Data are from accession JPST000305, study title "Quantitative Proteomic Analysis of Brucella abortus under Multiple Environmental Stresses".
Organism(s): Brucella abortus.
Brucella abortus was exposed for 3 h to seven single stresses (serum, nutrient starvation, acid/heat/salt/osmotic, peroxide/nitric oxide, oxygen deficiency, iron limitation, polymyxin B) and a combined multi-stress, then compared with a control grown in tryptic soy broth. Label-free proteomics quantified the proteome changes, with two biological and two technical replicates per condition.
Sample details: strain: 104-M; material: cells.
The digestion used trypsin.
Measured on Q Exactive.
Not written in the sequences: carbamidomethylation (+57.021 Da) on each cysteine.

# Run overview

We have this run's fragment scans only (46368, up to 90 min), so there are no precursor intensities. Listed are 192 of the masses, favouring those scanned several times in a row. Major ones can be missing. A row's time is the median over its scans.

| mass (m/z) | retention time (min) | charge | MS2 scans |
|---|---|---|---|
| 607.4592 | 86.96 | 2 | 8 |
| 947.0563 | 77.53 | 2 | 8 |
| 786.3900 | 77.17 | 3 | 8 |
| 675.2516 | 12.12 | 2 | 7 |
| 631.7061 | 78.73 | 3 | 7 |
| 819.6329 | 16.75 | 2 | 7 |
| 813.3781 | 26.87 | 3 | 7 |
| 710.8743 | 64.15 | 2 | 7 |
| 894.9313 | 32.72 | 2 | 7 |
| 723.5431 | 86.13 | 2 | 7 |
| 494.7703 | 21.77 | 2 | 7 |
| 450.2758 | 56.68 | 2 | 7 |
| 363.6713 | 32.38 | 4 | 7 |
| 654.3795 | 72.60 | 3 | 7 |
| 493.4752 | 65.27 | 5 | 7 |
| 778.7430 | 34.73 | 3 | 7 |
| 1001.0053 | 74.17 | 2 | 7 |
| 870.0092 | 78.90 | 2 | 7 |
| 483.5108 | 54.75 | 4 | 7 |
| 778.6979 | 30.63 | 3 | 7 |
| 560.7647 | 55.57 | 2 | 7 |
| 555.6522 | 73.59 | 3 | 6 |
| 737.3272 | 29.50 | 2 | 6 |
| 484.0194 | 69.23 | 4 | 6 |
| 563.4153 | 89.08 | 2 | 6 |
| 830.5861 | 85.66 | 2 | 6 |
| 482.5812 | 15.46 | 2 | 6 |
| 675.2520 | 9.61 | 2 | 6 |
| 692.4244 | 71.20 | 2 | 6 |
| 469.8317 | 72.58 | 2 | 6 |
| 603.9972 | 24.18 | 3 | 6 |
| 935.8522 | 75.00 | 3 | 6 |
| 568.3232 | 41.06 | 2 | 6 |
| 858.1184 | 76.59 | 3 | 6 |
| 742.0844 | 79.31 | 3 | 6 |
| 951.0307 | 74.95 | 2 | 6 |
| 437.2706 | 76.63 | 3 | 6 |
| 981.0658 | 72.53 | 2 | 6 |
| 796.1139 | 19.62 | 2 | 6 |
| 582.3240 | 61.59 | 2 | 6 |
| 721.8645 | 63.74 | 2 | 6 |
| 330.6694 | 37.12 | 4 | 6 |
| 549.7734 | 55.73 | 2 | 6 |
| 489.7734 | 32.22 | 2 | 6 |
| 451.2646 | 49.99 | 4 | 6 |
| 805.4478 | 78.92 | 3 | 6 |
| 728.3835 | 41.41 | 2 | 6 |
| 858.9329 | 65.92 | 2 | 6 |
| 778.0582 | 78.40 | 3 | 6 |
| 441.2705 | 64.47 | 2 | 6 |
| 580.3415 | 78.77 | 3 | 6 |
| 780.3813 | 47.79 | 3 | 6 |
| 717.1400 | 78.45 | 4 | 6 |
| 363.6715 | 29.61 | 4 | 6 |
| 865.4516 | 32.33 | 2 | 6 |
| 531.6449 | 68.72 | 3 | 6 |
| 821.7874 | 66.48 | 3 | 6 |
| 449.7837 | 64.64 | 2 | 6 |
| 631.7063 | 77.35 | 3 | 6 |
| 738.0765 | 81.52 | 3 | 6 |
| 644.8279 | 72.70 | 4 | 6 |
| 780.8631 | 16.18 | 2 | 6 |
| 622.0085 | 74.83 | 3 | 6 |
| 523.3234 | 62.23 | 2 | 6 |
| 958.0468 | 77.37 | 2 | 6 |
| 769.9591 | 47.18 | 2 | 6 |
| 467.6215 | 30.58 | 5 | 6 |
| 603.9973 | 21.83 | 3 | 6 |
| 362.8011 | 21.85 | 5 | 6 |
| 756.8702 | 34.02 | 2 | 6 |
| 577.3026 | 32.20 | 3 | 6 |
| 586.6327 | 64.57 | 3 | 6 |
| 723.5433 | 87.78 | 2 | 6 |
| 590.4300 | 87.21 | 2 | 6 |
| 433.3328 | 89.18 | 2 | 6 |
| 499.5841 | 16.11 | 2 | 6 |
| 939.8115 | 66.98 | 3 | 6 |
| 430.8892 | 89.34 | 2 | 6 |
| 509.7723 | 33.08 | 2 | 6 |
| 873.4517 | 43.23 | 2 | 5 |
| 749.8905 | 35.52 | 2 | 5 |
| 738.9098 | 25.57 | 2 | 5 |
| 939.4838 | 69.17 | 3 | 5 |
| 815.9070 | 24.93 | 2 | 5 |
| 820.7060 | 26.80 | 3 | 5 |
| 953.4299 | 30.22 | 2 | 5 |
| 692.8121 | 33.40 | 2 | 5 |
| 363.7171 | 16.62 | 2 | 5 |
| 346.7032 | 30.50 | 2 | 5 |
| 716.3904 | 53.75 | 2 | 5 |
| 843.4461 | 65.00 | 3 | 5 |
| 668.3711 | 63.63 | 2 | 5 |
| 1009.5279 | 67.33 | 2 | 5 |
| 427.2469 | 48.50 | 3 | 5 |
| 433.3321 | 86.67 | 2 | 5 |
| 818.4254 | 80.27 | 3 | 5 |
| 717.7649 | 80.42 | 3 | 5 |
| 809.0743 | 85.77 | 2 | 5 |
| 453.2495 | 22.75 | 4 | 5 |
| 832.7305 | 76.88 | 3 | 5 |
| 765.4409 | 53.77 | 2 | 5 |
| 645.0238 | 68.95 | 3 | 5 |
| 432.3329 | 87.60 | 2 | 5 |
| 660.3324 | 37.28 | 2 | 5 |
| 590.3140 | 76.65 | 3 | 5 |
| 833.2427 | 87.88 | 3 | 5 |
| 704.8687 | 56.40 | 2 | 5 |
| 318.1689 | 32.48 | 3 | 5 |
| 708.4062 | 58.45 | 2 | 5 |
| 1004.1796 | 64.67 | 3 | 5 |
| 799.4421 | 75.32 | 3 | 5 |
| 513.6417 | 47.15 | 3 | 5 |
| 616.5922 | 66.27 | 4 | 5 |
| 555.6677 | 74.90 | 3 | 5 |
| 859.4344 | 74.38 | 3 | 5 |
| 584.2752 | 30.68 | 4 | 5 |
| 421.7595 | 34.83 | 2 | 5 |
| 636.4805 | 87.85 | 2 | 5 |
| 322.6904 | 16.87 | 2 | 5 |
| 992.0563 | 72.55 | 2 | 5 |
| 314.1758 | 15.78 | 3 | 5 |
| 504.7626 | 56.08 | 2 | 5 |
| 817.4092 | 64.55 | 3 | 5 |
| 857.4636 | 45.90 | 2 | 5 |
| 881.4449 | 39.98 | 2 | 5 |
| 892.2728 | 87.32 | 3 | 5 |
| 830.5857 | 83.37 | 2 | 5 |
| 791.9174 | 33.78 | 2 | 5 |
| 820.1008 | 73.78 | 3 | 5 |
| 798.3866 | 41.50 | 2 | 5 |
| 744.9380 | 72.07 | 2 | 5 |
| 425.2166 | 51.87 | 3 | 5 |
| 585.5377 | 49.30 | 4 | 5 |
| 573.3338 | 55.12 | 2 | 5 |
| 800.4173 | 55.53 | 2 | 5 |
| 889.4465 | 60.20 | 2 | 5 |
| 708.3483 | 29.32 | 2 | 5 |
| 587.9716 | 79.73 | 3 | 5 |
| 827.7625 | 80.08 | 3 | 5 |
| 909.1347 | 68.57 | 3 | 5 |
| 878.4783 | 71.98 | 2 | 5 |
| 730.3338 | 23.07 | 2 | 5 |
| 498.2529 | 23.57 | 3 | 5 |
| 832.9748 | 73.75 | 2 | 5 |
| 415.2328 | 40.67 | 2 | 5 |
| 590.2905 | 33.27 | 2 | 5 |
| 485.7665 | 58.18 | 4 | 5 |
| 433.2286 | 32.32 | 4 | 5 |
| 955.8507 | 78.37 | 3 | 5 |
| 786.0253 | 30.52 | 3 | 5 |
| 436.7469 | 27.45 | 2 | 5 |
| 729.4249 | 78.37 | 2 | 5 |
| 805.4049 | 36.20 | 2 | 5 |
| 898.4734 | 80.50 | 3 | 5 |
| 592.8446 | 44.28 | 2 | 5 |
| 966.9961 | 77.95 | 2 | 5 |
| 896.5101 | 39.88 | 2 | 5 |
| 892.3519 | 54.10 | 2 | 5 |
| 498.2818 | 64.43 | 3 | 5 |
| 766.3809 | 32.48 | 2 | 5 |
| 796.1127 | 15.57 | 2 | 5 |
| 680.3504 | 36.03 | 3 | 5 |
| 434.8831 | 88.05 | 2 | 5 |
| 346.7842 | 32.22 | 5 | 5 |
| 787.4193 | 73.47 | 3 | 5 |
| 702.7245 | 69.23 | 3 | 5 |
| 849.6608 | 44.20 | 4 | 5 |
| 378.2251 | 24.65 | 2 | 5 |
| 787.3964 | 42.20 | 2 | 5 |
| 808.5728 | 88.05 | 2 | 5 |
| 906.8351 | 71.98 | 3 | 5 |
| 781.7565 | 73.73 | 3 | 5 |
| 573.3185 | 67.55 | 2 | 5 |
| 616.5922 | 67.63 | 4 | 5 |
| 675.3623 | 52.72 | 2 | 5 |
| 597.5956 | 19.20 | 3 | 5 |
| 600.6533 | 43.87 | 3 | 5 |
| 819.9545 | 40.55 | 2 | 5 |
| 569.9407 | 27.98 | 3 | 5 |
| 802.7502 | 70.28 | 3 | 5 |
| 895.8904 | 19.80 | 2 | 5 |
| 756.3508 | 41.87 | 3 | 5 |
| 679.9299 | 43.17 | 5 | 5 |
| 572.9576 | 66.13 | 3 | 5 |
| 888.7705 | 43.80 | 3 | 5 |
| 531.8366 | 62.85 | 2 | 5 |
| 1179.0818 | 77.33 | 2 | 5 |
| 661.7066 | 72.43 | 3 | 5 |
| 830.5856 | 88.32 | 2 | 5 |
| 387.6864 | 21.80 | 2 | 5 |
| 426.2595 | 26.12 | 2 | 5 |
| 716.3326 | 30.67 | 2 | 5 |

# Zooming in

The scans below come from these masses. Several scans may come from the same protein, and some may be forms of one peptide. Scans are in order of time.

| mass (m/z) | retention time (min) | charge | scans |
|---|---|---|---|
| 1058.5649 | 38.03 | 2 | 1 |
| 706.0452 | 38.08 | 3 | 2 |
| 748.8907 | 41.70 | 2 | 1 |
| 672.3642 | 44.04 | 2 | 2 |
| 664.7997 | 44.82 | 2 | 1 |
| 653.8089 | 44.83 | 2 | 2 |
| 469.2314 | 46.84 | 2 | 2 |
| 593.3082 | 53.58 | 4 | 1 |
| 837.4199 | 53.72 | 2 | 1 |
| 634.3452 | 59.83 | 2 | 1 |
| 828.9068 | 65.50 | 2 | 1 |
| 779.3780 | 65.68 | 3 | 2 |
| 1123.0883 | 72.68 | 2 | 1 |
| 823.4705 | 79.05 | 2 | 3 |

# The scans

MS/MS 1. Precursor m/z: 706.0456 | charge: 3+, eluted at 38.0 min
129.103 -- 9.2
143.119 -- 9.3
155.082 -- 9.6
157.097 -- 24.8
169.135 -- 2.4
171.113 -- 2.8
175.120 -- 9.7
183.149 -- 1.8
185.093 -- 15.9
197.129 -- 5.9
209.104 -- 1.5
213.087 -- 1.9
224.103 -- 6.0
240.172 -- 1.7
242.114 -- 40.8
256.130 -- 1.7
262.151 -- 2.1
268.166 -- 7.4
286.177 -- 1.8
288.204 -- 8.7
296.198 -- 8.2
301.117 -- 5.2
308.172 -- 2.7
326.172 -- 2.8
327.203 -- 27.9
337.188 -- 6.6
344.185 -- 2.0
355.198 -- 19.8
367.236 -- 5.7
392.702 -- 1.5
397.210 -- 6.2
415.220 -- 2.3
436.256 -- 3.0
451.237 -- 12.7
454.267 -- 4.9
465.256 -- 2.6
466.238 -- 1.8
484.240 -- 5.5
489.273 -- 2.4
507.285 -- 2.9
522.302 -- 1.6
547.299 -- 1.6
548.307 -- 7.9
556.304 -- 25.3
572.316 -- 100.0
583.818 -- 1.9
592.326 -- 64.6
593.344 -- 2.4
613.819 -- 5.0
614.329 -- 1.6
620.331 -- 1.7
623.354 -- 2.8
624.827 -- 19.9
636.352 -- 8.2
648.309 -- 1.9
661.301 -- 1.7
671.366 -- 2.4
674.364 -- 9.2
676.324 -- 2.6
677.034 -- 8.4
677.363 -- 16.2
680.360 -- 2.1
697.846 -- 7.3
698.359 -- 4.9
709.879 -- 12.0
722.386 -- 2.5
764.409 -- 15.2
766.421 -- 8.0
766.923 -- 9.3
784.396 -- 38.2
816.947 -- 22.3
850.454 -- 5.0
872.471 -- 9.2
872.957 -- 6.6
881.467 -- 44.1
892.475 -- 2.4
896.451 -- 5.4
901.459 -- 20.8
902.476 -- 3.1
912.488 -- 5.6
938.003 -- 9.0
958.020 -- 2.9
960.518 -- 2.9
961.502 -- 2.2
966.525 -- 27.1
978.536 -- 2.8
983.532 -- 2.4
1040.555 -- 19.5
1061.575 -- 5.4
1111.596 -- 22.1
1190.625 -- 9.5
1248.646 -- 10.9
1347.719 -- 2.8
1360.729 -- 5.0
Peptide: SPGIETLAVHAGAKPDPATGAR [almost certain, 99%]
Assignments:
  143.119 internal-GI-CO
  155.082 internal-PG
  157.097 a2
  171.113 internal-GI
  175.120 y1
  185.093 b2
  209.104 internal-HA
  213.087 internal-PD
  224.103 b3-H2O
  242.114 b3
  268.166 internal-PGI
  286.177 internal-TLA
  308.172 internal-AVH
  326.172 internal-IET-H2O
  327.203 a4
  337.188 b4-H2O
  344.185 internal-IET
  355.198 b4
  392.702 y8++
  397.210 internal-PGIE
  415.220 internal-ETLA
  466.238 b5-H2O
  484.240 b5
  547.299 y12-H2O++
  556.304 y12++
  572.316 y6
  624.827 y13++
  674.364 y14++
  677.034 y21+++
  677.363 y21+++ isotope
  680.360 b7-H2O
  709.879 y15++
  766.421 y16++
  766.923 y16++ isotope
  784.396 y8
  816.947 y17++
  872.471 y18-H2O++
  872.957 y18-NH3++
  881.467 y18++
  912.488 y9
  938.003 y19++
  958.020 y20-NH3++
  966.525 y20++
  983.532 y10
  1040.555 y11
  1111.596 y12
  1248.646 y13
  1347.719 y14
Apparently also in the isolation window: ANDPIHQFQVSR [z=2] - y2 262.151, b3 301.117, y5 636.352, b6 648.309, y6 764.409

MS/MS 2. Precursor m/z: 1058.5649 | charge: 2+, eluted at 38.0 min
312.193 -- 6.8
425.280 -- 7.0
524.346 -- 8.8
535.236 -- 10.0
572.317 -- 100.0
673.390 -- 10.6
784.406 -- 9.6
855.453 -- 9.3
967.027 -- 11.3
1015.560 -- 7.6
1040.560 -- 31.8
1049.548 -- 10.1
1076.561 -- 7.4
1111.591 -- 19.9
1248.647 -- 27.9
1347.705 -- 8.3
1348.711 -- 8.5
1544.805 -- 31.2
The same neutral mass as scan 1, in a different charge state and at about the same time. Recurring here: that scan's y6, y8, y11, y12, y13 and y14.
Peptide: SPGIETLAVHAGAKPDPATGAR [highly likely, 90%]
Assignments:
  572.317 y6
  784.406 y8
  1040.560 y11
  1049.548 p-H2O++
  1076.561 b11
  1111.591 y12
  1248.647 y13
  1347.705 y14
  1348.711 y14 isotope
  1544.805 b16

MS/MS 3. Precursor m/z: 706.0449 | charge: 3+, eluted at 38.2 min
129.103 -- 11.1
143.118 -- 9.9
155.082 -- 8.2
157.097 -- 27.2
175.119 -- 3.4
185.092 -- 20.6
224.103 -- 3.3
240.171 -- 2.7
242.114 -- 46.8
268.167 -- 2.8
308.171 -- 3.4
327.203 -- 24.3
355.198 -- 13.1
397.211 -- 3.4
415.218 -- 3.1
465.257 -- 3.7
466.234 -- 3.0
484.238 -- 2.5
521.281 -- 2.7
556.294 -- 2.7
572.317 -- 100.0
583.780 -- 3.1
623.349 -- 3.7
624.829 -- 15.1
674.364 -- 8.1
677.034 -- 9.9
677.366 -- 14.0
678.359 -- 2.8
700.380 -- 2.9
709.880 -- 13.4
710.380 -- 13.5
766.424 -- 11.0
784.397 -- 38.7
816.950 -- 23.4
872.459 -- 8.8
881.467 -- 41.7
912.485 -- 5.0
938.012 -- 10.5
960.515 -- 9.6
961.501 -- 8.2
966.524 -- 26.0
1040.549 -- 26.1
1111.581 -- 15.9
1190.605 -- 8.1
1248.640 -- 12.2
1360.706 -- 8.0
Same precursor as scan 1 and at about the same time. Shared peaks include scan 1's y14++, y15++, y16++, y17++, y18++, y19++, y20++ and y21+++.
Peptide: SPGIETLAVHAGAKPDPATGAR [almost certain, 99%]
Assignments:
  155.082 internal-PG
  157.097 a2
  175.119 y1
  185.092 b2
  224.103 b3-H2O
  242.114 b3
  268.167 internal-PGI
  308.171 internal-AVH
  327.203 a4
  355.198 b4
  397.211 internal-PGIE
  415.218 internal-ETLA
  466.234 b5-H2O
  484.238 b5
  556.294 y12++
  572.317 y6
  624.829 y13++
  674.364 y14++
  677.034 y21+++
  677.366 y21+++ isotope
  700.380 p-NH3+++
  709.880 y15++
  710.380 y15++ isotope
  766.424 y16++
  784.397 y8
  816.950 y17++
  872.459 y18-H2O++
  881.467 y18++
  912.485 y9
  938.012 y19++
  966.524 y20++
  1040.549 y11
  1111.581 y12
  1248.640 y13

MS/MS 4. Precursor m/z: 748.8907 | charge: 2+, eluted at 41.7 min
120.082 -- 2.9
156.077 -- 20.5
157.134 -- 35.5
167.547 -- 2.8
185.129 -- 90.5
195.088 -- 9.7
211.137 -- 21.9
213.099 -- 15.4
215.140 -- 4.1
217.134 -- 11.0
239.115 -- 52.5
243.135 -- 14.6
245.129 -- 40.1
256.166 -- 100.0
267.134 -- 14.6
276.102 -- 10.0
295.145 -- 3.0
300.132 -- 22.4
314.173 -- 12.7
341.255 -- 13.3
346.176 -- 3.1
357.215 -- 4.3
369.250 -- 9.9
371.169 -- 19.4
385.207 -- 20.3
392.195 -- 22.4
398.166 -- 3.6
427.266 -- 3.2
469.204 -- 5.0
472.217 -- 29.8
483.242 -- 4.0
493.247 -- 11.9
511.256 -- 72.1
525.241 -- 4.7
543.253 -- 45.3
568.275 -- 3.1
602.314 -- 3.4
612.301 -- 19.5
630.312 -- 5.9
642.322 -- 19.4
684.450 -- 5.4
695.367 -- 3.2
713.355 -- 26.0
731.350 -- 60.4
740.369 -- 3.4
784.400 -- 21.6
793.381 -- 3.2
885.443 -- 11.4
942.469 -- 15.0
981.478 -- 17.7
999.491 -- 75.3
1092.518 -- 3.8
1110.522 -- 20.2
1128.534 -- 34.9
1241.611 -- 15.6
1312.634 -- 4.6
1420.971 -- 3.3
Peptide: IAALEGGTAAVATASGH [almost certain, 99%]
Assignments:
  156.077 y1
  157.134 a2
  185.129 b2
  195.088 y2-H2O
  213.099 y2
  215.140 internal-LE-CO
  243.135 internal-LE
  256.166 b3
  300.132 y3
  314.173 internal-ALE
  341.255 a4
  369.250 b4
  371.169 y4
  385.207 internal-AALE
  472.217 y5
  525.241 y6-H2O
  543.253 y6
  612.301 y14-H2O++
  642.322 y7
  695.367 b8-H2O
  713.355 y8
  740.369 p-NH3++
  784.400 y9
  885.443 y10
  942.469 y11
  981.478 y12-H2O
  999.491 y12
  1110.522 y13-H2O
  1128.534 y13
  1241.611 y14

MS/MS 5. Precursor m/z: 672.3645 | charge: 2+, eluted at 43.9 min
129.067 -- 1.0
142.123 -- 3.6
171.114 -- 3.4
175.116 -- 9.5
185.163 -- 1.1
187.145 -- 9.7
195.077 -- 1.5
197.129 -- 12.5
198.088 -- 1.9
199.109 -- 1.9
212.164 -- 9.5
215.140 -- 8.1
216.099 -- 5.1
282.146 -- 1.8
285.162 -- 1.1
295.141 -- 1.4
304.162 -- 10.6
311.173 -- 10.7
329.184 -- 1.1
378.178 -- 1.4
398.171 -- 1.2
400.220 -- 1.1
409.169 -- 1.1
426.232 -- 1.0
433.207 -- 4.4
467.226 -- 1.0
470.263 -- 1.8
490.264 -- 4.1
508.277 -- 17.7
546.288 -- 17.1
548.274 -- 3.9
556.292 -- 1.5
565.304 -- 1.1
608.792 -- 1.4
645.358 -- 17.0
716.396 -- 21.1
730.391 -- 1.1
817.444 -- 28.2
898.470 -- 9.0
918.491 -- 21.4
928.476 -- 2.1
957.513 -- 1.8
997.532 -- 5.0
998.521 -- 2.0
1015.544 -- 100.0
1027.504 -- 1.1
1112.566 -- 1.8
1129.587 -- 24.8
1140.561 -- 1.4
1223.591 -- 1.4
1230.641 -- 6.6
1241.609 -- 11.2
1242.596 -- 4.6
Peptide: ITNPTTAVLEER [almost certain, 99%]
Assignments:
  171.114 internal-AV
  175.116 y1
  187.145 a2
  197.129 b2-H2O
  198.088 internal-TN-H2O
  199.109 internal-PT
  215.140 b2
  216.099 internal-TN
  304.162 y2
  311.173 b3-H2O
  329.184 b3
  400.220 y7-H2O++
  426.232 b4
  433.207 y3
  470.263 internal-PTTAV
  508.277 y9++
  546.288 y4
  556.292 y10-H2O++
  565.304 y10++
  645.358 y5
  716.396 y6
  817.444 y7
  918.491 y8
  997.532 y9-H2O
  998.521 y9-NH3
  1015.544 y9
  1112.566 y10-NH3
  1129.587 y10
  1230.641 y11

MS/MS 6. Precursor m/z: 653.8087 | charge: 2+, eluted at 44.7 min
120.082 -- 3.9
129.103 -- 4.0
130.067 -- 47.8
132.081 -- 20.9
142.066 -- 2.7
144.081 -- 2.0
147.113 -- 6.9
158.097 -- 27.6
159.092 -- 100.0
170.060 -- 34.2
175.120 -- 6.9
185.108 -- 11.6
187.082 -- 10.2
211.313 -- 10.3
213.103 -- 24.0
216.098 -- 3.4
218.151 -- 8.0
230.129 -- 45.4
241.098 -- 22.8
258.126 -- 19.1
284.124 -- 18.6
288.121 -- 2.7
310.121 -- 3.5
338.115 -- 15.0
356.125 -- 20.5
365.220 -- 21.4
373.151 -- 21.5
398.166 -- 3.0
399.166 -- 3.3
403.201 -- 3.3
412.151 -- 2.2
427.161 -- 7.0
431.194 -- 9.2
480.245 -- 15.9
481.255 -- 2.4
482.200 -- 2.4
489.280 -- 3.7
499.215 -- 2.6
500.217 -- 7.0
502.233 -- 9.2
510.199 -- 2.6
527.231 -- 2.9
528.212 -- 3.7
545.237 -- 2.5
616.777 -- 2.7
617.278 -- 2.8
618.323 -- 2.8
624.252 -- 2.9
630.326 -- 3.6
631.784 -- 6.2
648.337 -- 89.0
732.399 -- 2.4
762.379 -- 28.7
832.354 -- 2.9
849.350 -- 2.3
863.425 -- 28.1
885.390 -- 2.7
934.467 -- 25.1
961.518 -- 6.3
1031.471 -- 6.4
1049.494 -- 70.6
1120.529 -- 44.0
Peptide: WADATNPADFAK [almost certain, 99%]
Assignments:
  120.082 imm. F
  129.103 y1-H2O
  147.113 y1
  159.092 imm. W
  216.098 internal-TN
  218.151 y2
  230.129 a2
  258.126 b2
  284.124 internal-PAD
  288.121 internal-DAT
  365.220 y3
  373.151 b3
  398.166 internal-NPAD
  431.194 internal-PADF
  480.245 y4
  502.233 internal-PADFA
  527.231 b5-H2O
  545.237 b5
  630.326 y6-H2O
  648.337 y6
  762.379 y7
  863.425 y8
  934.467 y9
  1049.494 y10
  1120.529 y11

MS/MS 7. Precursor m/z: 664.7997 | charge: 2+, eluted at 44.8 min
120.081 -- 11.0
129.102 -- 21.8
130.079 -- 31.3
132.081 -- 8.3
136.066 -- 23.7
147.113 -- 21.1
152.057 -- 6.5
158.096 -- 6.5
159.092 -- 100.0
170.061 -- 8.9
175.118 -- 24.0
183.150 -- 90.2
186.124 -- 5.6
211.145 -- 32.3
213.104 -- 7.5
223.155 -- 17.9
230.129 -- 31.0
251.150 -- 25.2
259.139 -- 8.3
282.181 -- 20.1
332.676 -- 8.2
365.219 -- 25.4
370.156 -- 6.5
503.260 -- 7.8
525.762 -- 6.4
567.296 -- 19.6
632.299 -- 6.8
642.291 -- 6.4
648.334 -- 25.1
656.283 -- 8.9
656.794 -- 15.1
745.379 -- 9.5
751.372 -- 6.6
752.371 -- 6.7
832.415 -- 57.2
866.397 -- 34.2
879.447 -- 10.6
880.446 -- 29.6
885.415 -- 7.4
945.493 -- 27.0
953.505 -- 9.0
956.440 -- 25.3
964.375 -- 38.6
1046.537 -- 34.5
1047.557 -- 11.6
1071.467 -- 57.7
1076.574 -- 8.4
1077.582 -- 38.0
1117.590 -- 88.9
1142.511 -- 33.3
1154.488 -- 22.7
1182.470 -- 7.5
Compared with scan 6, the neutral mass is about 21.98 Da heavier. Recurring here: that scan's y1 and y3. Moved by the same mass: scan 6's y8 to 885.415, y9 to 956.440, y10 to 1071.467, y11 to 1142.511.
Peptide: WADATNPADFAK and a sodium ion in place of a proton (+21.982 Da), position not fixed by the fragments [highly likely, 90%]
Assignments:
  120.081 imm. F
  129.102 y1-H2O
  147.113 y1
  159.092 imm. W
  230.129 a2
  365.219 y3
  656.283 p-NH3++
  885.415 y8
  956.440 y9
  964.375 b9
  1071.467 y10
  1142.511 y11
  1154.488 a11
  1182.470 b11

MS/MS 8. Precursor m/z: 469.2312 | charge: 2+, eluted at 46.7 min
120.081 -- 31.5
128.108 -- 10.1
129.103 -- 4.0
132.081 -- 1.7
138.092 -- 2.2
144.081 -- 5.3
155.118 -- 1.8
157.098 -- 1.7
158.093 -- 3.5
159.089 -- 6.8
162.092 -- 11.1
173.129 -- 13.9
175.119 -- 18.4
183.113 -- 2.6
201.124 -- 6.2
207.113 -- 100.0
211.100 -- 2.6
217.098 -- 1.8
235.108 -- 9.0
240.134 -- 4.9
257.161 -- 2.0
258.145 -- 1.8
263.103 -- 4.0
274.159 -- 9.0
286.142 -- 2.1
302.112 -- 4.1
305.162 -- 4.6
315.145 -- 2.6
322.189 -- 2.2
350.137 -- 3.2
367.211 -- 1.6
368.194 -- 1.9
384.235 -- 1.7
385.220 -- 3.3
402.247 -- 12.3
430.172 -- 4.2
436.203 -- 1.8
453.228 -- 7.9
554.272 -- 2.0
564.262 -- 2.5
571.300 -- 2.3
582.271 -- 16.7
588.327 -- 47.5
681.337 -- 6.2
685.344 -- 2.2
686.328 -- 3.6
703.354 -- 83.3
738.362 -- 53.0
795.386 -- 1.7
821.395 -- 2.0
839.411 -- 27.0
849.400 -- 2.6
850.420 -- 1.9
Peptide: SFDWQVR [almost certain, 99%]
Assignments:
  120.081 imm. F
  158.093 y1-NH3
  175.119 y1
  207.113 a2
  217.098 b2-H2O
  235.108 b2
  257.161 y2-NH3
  263.103 internal-FD
  302.112 internal-DW
  315.145 internal-WQ
  350.137 b3
  384.235 y3-H2O
  385.220 y3-NH3
  402.247 y3
  430.172 internal-DWQ
  571.300 y4-NH3
  588.327 y4
  685.344 y5-H2O
  686.328 y5-NH3
  703.354 y5
  850.420 y6

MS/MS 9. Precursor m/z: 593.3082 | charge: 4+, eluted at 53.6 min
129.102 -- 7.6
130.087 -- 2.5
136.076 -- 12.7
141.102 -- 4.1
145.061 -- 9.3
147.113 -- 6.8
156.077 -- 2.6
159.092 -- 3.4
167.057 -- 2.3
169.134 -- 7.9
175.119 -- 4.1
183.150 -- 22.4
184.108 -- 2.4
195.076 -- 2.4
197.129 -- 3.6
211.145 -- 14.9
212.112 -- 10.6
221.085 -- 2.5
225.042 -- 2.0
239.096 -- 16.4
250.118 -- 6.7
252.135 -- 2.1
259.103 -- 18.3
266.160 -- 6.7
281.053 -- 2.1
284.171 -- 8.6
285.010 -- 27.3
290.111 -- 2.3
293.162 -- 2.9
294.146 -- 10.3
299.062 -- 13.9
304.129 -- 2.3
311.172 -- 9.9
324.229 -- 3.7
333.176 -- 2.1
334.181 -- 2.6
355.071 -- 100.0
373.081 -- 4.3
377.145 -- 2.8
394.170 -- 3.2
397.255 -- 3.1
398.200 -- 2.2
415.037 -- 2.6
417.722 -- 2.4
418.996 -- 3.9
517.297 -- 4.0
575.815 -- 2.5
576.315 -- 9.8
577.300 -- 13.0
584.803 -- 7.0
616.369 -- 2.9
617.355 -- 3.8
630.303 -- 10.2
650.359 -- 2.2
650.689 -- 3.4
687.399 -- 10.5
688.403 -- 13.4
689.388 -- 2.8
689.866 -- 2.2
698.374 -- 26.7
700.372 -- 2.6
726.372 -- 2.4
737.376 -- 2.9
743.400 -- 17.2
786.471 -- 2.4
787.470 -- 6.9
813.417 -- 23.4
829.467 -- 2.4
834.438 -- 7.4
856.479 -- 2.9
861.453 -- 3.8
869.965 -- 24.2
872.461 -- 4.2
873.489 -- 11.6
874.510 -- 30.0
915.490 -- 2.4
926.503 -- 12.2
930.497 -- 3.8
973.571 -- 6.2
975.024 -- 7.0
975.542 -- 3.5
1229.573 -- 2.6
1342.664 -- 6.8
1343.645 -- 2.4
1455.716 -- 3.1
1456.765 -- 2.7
Peptide: SGNYPLLTEPRPDYAGLELHK [almost certain, 99%]
Assignments:
  129.102 y1-H2O
  130.087 y1-NH3
  136.076 imm. Y
  145.061 b2
  147.113 y1
  259.103 b3
  266.160 y2-H2O
  284.171 y2
  324.229 internal-PLL
  397.255 y3
  650.359 y17+++
  650.689 y17+++ isotope
  689.866 y12-NH3++
  698.374 y12++
  813.417 y14++
  861.453 y15-NH3++
  869.965 y15++
  926.503 y16++
  930.497 y8
  975.024 y17++
Apparently also in the isolation window: NPVSVAVALADK [z=2] - b3 311.172, y3 333.176, b4 398.200, y5 517.297, y6 616.369, y7 687.399, y8 786.471

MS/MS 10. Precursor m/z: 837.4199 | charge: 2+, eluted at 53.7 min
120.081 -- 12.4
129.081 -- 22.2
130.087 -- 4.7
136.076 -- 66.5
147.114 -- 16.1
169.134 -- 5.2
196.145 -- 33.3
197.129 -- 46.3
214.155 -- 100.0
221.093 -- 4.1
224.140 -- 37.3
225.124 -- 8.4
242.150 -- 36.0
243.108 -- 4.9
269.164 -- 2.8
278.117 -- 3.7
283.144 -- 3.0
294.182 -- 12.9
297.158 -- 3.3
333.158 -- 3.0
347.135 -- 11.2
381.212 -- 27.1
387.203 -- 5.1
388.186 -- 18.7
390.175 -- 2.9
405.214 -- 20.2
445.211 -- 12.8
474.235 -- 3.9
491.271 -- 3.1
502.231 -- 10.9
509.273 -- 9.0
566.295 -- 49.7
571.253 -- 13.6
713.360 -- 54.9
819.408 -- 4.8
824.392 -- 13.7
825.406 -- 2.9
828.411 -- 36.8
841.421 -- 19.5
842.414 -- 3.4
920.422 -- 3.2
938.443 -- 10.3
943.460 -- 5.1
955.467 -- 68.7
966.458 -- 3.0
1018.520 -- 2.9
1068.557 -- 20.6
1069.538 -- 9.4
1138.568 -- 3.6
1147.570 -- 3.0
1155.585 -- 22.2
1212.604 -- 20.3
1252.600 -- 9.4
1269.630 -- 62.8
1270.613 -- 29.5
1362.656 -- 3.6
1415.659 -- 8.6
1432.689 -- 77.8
Peptide: QLYGGSINQFGQSFK [almost certain, 99%]
Assignments:
  120.081 imm. F
  130.087 y1-NH3
  136.076 imm. Y
  147.114 y1
  214.155 a2
  221.093 internal-YG
  224.140 b2-H2O
  225.124 b2-NH3
  242.150 b2
  243.108 internal-NQ
  294.182 y2
  333.158 internal-QFG
  381.212 y3
  387.203 b3-H2O
  388.186 b3-NH3
  390.175 internal-NQF
  405.214 b3
  445.211 b4-NH3
  502.231 b5-NH3
  509.273 y4
  566.295 y5
  713.360 y6
  824.392 y7-NH3
  828.411 p-H2O++
  841.421 y7
  938.443 y8-NH3
  943.460 b9-H2O
  955.467 y8
  1068.557 y9
  1138.568 y10-NH3
  1147.570 b11-H2O
  1155.585 y10
  1212.604 y11
  1252.600 y12-NH3
  1269.630 y12
  1362.656 b13-H2O
  1415.659 y13-NH3
  1432.689 y13

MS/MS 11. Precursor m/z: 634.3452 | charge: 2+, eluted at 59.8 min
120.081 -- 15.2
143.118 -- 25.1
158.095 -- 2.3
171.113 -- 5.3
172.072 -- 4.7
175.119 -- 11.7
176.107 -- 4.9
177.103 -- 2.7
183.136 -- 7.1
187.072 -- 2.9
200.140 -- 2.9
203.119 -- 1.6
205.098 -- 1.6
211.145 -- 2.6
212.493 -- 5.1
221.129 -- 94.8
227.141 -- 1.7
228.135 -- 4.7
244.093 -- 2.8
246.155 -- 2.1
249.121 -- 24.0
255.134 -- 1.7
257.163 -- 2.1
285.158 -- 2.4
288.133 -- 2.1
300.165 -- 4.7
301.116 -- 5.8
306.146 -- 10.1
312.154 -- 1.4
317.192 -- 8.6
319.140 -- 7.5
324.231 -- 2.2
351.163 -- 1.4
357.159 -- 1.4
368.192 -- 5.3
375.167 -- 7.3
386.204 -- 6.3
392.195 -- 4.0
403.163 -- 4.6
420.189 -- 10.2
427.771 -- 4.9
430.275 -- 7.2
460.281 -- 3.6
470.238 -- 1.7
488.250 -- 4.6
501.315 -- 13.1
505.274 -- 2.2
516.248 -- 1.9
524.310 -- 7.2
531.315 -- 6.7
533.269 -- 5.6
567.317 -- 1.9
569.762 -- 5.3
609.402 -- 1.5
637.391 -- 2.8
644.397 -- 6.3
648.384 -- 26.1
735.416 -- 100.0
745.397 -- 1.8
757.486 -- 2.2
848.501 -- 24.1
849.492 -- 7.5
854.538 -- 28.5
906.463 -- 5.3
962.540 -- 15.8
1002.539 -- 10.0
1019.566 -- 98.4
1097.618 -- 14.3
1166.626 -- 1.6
Peptide: TFGNISFAIAAR [almost certain, 99%]
Assignments:
  120.081 imm. F
  158.095 y1-NH3
  172.072 internal-GN
  175.119 y1
  177.103 internal-FG-CO
  205.098 internal-FG
  221.129 a2
  246.155 y2
  249.121 b2
  288.133 b3-H2O
  300.165 y3-NH3
  306.146 b3
  317.192 y3
  319.140 internal-FGN
  392.195 a4
  403.163 b4-NH3
  420.189 b4
  430.275 y4
  501.315 y5
  505.274 a5
  516.248 b5-NH3
  533.269 b5
  648.384 y6
  735.416 y7
  848.501 y8
  962.540 y9
  1002.539 y10-NH3
  1019.566 y10
  1166.626 y11
Apparently also in the isolation window: GIGGEPIIAELAK [z=2] - b2 171.113, b3 228.135, b4 285.158, y5 531.315, y6 644.397, y7 757.486, y8 854.538, y11 1097.618

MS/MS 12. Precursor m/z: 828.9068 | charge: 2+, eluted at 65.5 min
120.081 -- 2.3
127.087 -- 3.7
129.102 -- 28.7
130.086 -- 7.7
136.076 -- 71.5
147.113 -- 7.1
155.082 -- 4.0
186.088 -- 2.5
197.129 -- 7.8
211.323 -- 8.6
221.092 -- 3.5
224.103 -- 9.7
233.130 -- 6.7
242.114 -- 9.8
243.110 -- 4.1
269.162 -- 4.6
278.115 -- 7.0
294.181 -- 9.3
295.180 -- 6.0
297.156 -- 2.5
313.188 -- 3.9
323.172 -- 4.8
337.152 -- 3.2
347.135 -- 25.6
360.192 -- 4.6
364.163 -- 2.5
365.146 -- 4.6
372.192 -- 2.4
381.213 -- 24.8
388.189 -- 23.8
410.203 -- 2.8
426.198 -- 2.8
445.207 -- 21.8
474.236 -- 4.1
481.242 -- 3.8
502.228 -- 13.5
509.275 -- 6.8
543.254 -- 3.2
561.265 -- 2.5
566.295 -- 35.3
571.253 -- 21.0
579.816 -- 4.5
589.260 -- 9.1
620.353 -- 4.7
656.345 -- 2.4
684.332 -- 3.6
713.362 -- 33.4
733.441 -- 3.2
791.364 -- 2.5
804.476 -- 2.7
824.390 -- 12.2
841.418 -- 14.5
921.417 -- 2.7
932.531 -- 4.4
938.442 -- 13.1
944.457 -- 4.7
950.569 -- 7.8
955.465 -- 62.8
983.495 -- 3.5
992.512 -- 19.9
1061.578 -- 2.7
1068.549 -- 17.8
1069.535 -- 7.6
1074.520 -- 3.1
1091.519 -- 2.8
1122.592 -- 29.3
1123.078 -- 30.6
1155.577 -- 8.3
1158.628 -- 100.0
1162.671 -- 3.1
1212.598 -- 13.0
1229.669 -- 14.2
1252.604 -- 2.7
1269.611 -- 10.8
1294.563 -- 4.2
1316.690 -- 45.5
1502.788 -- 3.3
Compared with scan 10, the neutral mass is about 17.03 Da lighter. Shared peaks include that scan's y5, y6, y7, y8, y9, y10, y11 and y12. Moved by the same mass: that scan's b3 to 388.189.
Peptide: [Gln->pyro-Glu]-QLYGGSINQFGQSFK [almost certain, 99%]
Assignments:
  120.081 imm. F
  129.102 y1-H2O
  130.086 y1-NH3
  136.076 imm. Y
  147.113 y1
  186.088 internal-GQ
  197.129 a2
  221.092 internal-YG
  243.110 internal-NQ
  278.115 internal-YGG
  294.181 y2
  360.192 a3
  365.146 internal-YGGS
  381.213 y3
  388.189 b3
  445.207 b4
  474.236 a5
  502.228 b5
  509.275 y4
  561.265 a6
  566.295 y5
  571.253 b6-H2O
  589.260 b6
  684.332 b7-H2O
  713.362 y6
  824.390 y7-NH3
  841.418 y7
  938.442 y8-NH3
  944.457 b9
  955.465 y8
  1068.549 y9
  1091.519 b10
  1155.577 y10
  1212.598 y11
  1252.604 y12-NH3
  1269.611 y12
Apparently also in the isolation window: GPSVSAPEQAIQGFLR [z=2] - b2 155.082, b3 242.114, y5 620.353, y7 804.476, y8 932.531, y9 1061.578, y10 1158.628, y11 1229.669, y12 1316.690, y14 1502.788

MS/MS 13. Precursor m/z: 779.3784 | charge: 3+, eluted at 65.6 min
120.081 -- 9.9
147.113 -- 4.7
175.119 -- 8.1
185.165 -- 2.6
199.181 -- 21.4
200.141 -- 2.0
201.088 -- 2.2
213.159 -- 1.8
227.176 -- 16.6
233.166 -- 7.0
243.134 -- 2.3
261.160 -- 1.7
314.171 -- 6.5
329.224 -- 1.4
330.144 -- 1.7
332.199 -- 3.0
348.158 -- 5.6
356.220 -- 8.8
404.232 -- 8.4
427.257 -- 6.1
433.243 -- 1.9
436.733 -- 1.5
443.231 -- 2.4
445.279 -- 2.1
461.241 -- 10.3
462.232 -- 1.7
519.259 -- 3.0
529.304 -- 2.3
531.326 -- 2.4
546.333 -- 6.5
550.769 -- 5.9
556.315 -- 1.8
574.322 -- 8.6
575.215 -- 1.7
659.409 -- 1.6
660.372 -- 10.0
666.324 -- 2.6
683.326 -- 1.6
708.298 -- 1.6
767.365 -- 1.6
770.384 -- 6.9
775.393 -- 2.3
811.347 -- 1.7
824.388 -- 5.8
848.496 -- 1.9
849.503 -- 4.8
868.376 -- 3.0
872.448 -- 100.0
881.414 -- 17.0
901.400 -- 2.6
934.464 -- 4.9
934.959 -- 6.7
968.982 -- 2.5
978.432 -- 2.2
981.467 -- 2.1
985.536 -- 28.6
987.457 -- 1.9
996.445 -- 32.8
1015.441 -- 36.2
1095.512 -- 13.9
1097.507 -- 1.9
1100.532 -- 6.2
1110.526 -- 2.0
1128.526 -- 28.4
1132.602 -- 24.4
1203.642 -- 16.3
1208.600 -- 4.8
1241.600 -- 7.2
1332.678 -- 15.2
Peptide: FIGGHGNSMGGILVDGGTFDWAK [almost certain, 99%]
Assignments:
  120.081 imm. F
  147.113 y1
  200.141 y2-H2O
  233.166 a2
  261.160 b2
  404.232 y3
  519.259 y4
  666.324 y5
  683.326 b7
  767.365 y6
  824.388 y7
  881.414 y8
  901.400 b9
  978.432 y9-H2O
  981.467 y19++
  996.445 y9
  1015.441 b11
  1095.512 y10
  1100.532 a12
  1110.526 b12-H2O
  1128.526 b12
  1208.600 y11
  1241.600 b13
Apparently also in the isolation window: ILEAFLPDEAATLR [z=2] - y1 175.119, b2 227.176, b3 356.220, b4 427.257, y5 531.326, b5 574.322, y6 660.372, y7 775.393, y8 872.448, y9 985.536, y10 1132.602, y11 1203.642, y12 1332.678

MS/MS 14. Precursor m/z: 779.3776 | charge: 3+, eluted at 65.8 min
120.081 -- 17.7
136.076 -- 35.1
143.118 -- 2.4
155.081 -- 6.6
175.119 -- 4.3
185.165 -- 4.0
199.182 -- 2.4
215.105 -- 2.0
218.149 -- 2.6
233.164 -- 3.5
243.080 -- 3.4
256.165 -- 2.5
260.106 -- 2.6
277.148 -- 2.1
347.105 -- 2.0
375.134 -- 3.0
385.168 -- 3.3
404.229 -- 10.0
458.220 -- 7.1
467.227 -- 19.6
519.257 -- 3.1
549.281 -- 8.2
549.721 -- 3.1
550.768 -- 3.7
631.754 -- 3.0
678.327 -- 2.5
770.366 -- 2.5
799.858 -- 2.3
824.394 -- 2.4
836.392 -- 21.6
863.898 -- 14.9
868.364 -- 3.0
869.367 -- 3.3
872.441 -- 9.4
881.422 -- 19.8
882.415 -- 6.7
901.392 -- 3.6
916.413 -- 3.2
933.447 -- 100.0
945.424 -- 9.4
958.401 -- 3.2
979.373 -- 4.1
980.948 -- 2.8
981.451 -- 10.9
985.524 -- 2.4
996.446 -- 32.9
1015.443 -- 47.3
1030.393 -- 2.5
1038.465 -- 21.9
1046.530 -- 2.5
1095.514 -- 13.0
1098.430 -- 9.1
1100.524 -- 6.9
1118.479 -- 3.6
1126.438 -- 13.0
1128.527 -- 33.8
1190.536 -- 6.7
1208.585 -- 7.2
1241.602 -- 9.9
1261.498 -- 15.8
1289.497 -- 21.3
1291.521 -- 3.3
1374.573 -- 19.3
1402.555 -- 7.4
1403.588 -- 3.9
The same precursor as scan 13 and at about the same time. Recurring here: scan 13's y3, y4, y7, y8, y9, y10, y11 and y19++.
Peptide: FIGGHGNSMGGILVDGGTFDWAK [almost certain, 99%]
Assignments:
  120.081 imm. F
  218.149 y2
  233.164 a2
  404.229 y3
  519.257 y4
  770.366 b8
  824.394 y7
  881.422 y8
  901.392 b9
  981.451 y19++
  996.446 y9
  1015.443 b11
  1038.465 y21++
  1095.514 y10
  1100.524 a12
  1128.527 b12
  1208.585 y11
  1241.602 b13

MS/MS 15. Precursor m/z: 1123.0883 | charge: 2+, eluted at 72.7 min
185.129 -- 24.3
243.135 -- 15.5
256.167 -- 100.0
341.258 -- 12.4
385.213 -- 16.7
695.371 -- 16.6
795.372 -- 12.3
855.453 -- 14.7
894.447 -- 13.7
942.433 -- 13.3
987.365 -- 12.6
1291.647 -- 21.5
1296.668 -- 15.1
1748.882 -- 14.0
Against scan 4, the neutral mass is about 748.40 Da heavier. The peaks in common include that scan's b2 and b3. Shifted by that mass: that scan's y6 to 1291.647 (y13 here).
Peptide: IAALEGGTAAVATASGHAAQFLAF [about even, 60%]
Assignments:
  185.129 b2
  243.135 internal-LE
  256.167 b3
  695.371 b8-H2O
  855.453 b10
  1291.647 y13
  1748.882 b20

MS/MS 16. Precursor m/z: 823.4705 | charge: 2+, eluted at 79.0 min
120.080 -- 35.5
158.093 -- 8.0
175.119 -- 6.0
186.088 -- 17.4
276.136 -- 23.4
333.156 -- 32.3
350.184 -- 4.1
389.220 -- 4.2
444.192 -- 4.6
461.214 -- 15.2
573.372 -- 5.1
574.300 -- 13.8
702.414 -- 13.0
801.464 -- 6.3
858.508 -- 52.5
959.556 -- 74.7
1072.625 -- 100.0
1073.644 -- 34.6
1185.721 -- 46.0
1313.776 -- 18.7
Peptide: NAFQILTGVETLALR [almost certain, 99%]
Assignments:
  120.080 imm. F
  158.093 a2
  175.119 y1
  186.088 b2
  276.136 internal-FQ
  333.156 b3
  389.220 internal-FQI
  444.192 b4-NH3
  461.214 b4
  573.372 y5
  574.300 b5
  702.414 y6
  858.508 y8
  959.556 y9
  1185.721 y11
  1313.776 y12

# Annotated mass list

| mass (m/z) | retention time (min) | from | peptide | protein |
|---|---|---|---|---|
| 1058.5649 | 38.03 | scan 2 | SPGIETLAVHAGAKPDPATGAR | O-succinylhomoserine sulfhydrylase (Q57DV9) |
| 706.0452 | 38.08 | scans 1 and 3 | SPGIETLAVHAGAKPDPATGAR | O-succinylhomoserine sulfhydrylase (Q57DV9) |
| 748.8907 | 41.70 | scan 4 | IAALEGGTAAVATASGH | O-succinylhomoserine sulfhydrylase (Q57DV9) |
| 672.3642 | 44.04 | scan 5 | ITNPTTAVLEER | O-succinylhomoserine sulfhydrylase (Q57DV9) |
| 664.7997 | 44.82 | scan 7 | WADATNPADFAK plus a sodium ion in place of a proton (+21.982 Da), site not determined | O-succinylhomoserine sulfhydrylase (Q57DV9) |
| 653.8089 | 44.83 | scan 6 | WADATNPADFAK | O-succinylhomoserine sulfhydrylase (Q57DV9) |
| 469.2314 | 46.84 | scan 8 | SFDWQVR | O-succinylhomoserine sulfhydrylase (Q57DV9) |
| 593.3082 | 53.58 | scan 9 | SGNYPLLTEPRPDYAGLELHK | O-succinylhomoserine sulfhydrylase (Q57DV9) |
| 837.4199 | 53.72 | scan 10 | QLYGGSINQFGQSFK | O-succinylhomoserine sulfhydrylase (Q57DV9) |
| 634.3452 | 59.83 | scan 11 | TFGNISFAIAAR | O-succinylhomoserine sulfhydrylase (Q57DV9) |
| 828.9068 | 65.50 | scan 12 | [Gln->pyro-Glu]-QLYGGSINQFGQSFK | O-succinylhomoserine sulfhydrylase (Q57DV9) |
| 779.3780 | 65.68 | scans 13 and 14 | FIGGHGNSMGGILVDGGTFDWAK | O-succinylhomoserine sulfhydrylase (Q57DV9) |
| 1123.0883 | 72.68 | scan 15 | IAALEGGTAAVATASGHAAQFLAF (uncertain) | O-succinylhomoserine sulfhydrylase (Q57DV9), if the peptide is right |
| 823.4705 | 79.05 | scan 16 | NAFQILTGVETLALR | O-succinylhomoserine sulfhydrylase (Q57DV9) |

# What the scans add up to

- Scans 1, 2, 3, 4, 5, 6, 7, 8, 9, 10, 11, 12, 13, 14 and 16: 10 peptides of O-succinylhomoserine sulfhydrylase (BruAb1_0807, Q57DV9). These scans cover residues 5-26, 60-88, 110-143, 210-265 and 280-294 of its 427 residues. Scan 15 may belong here too.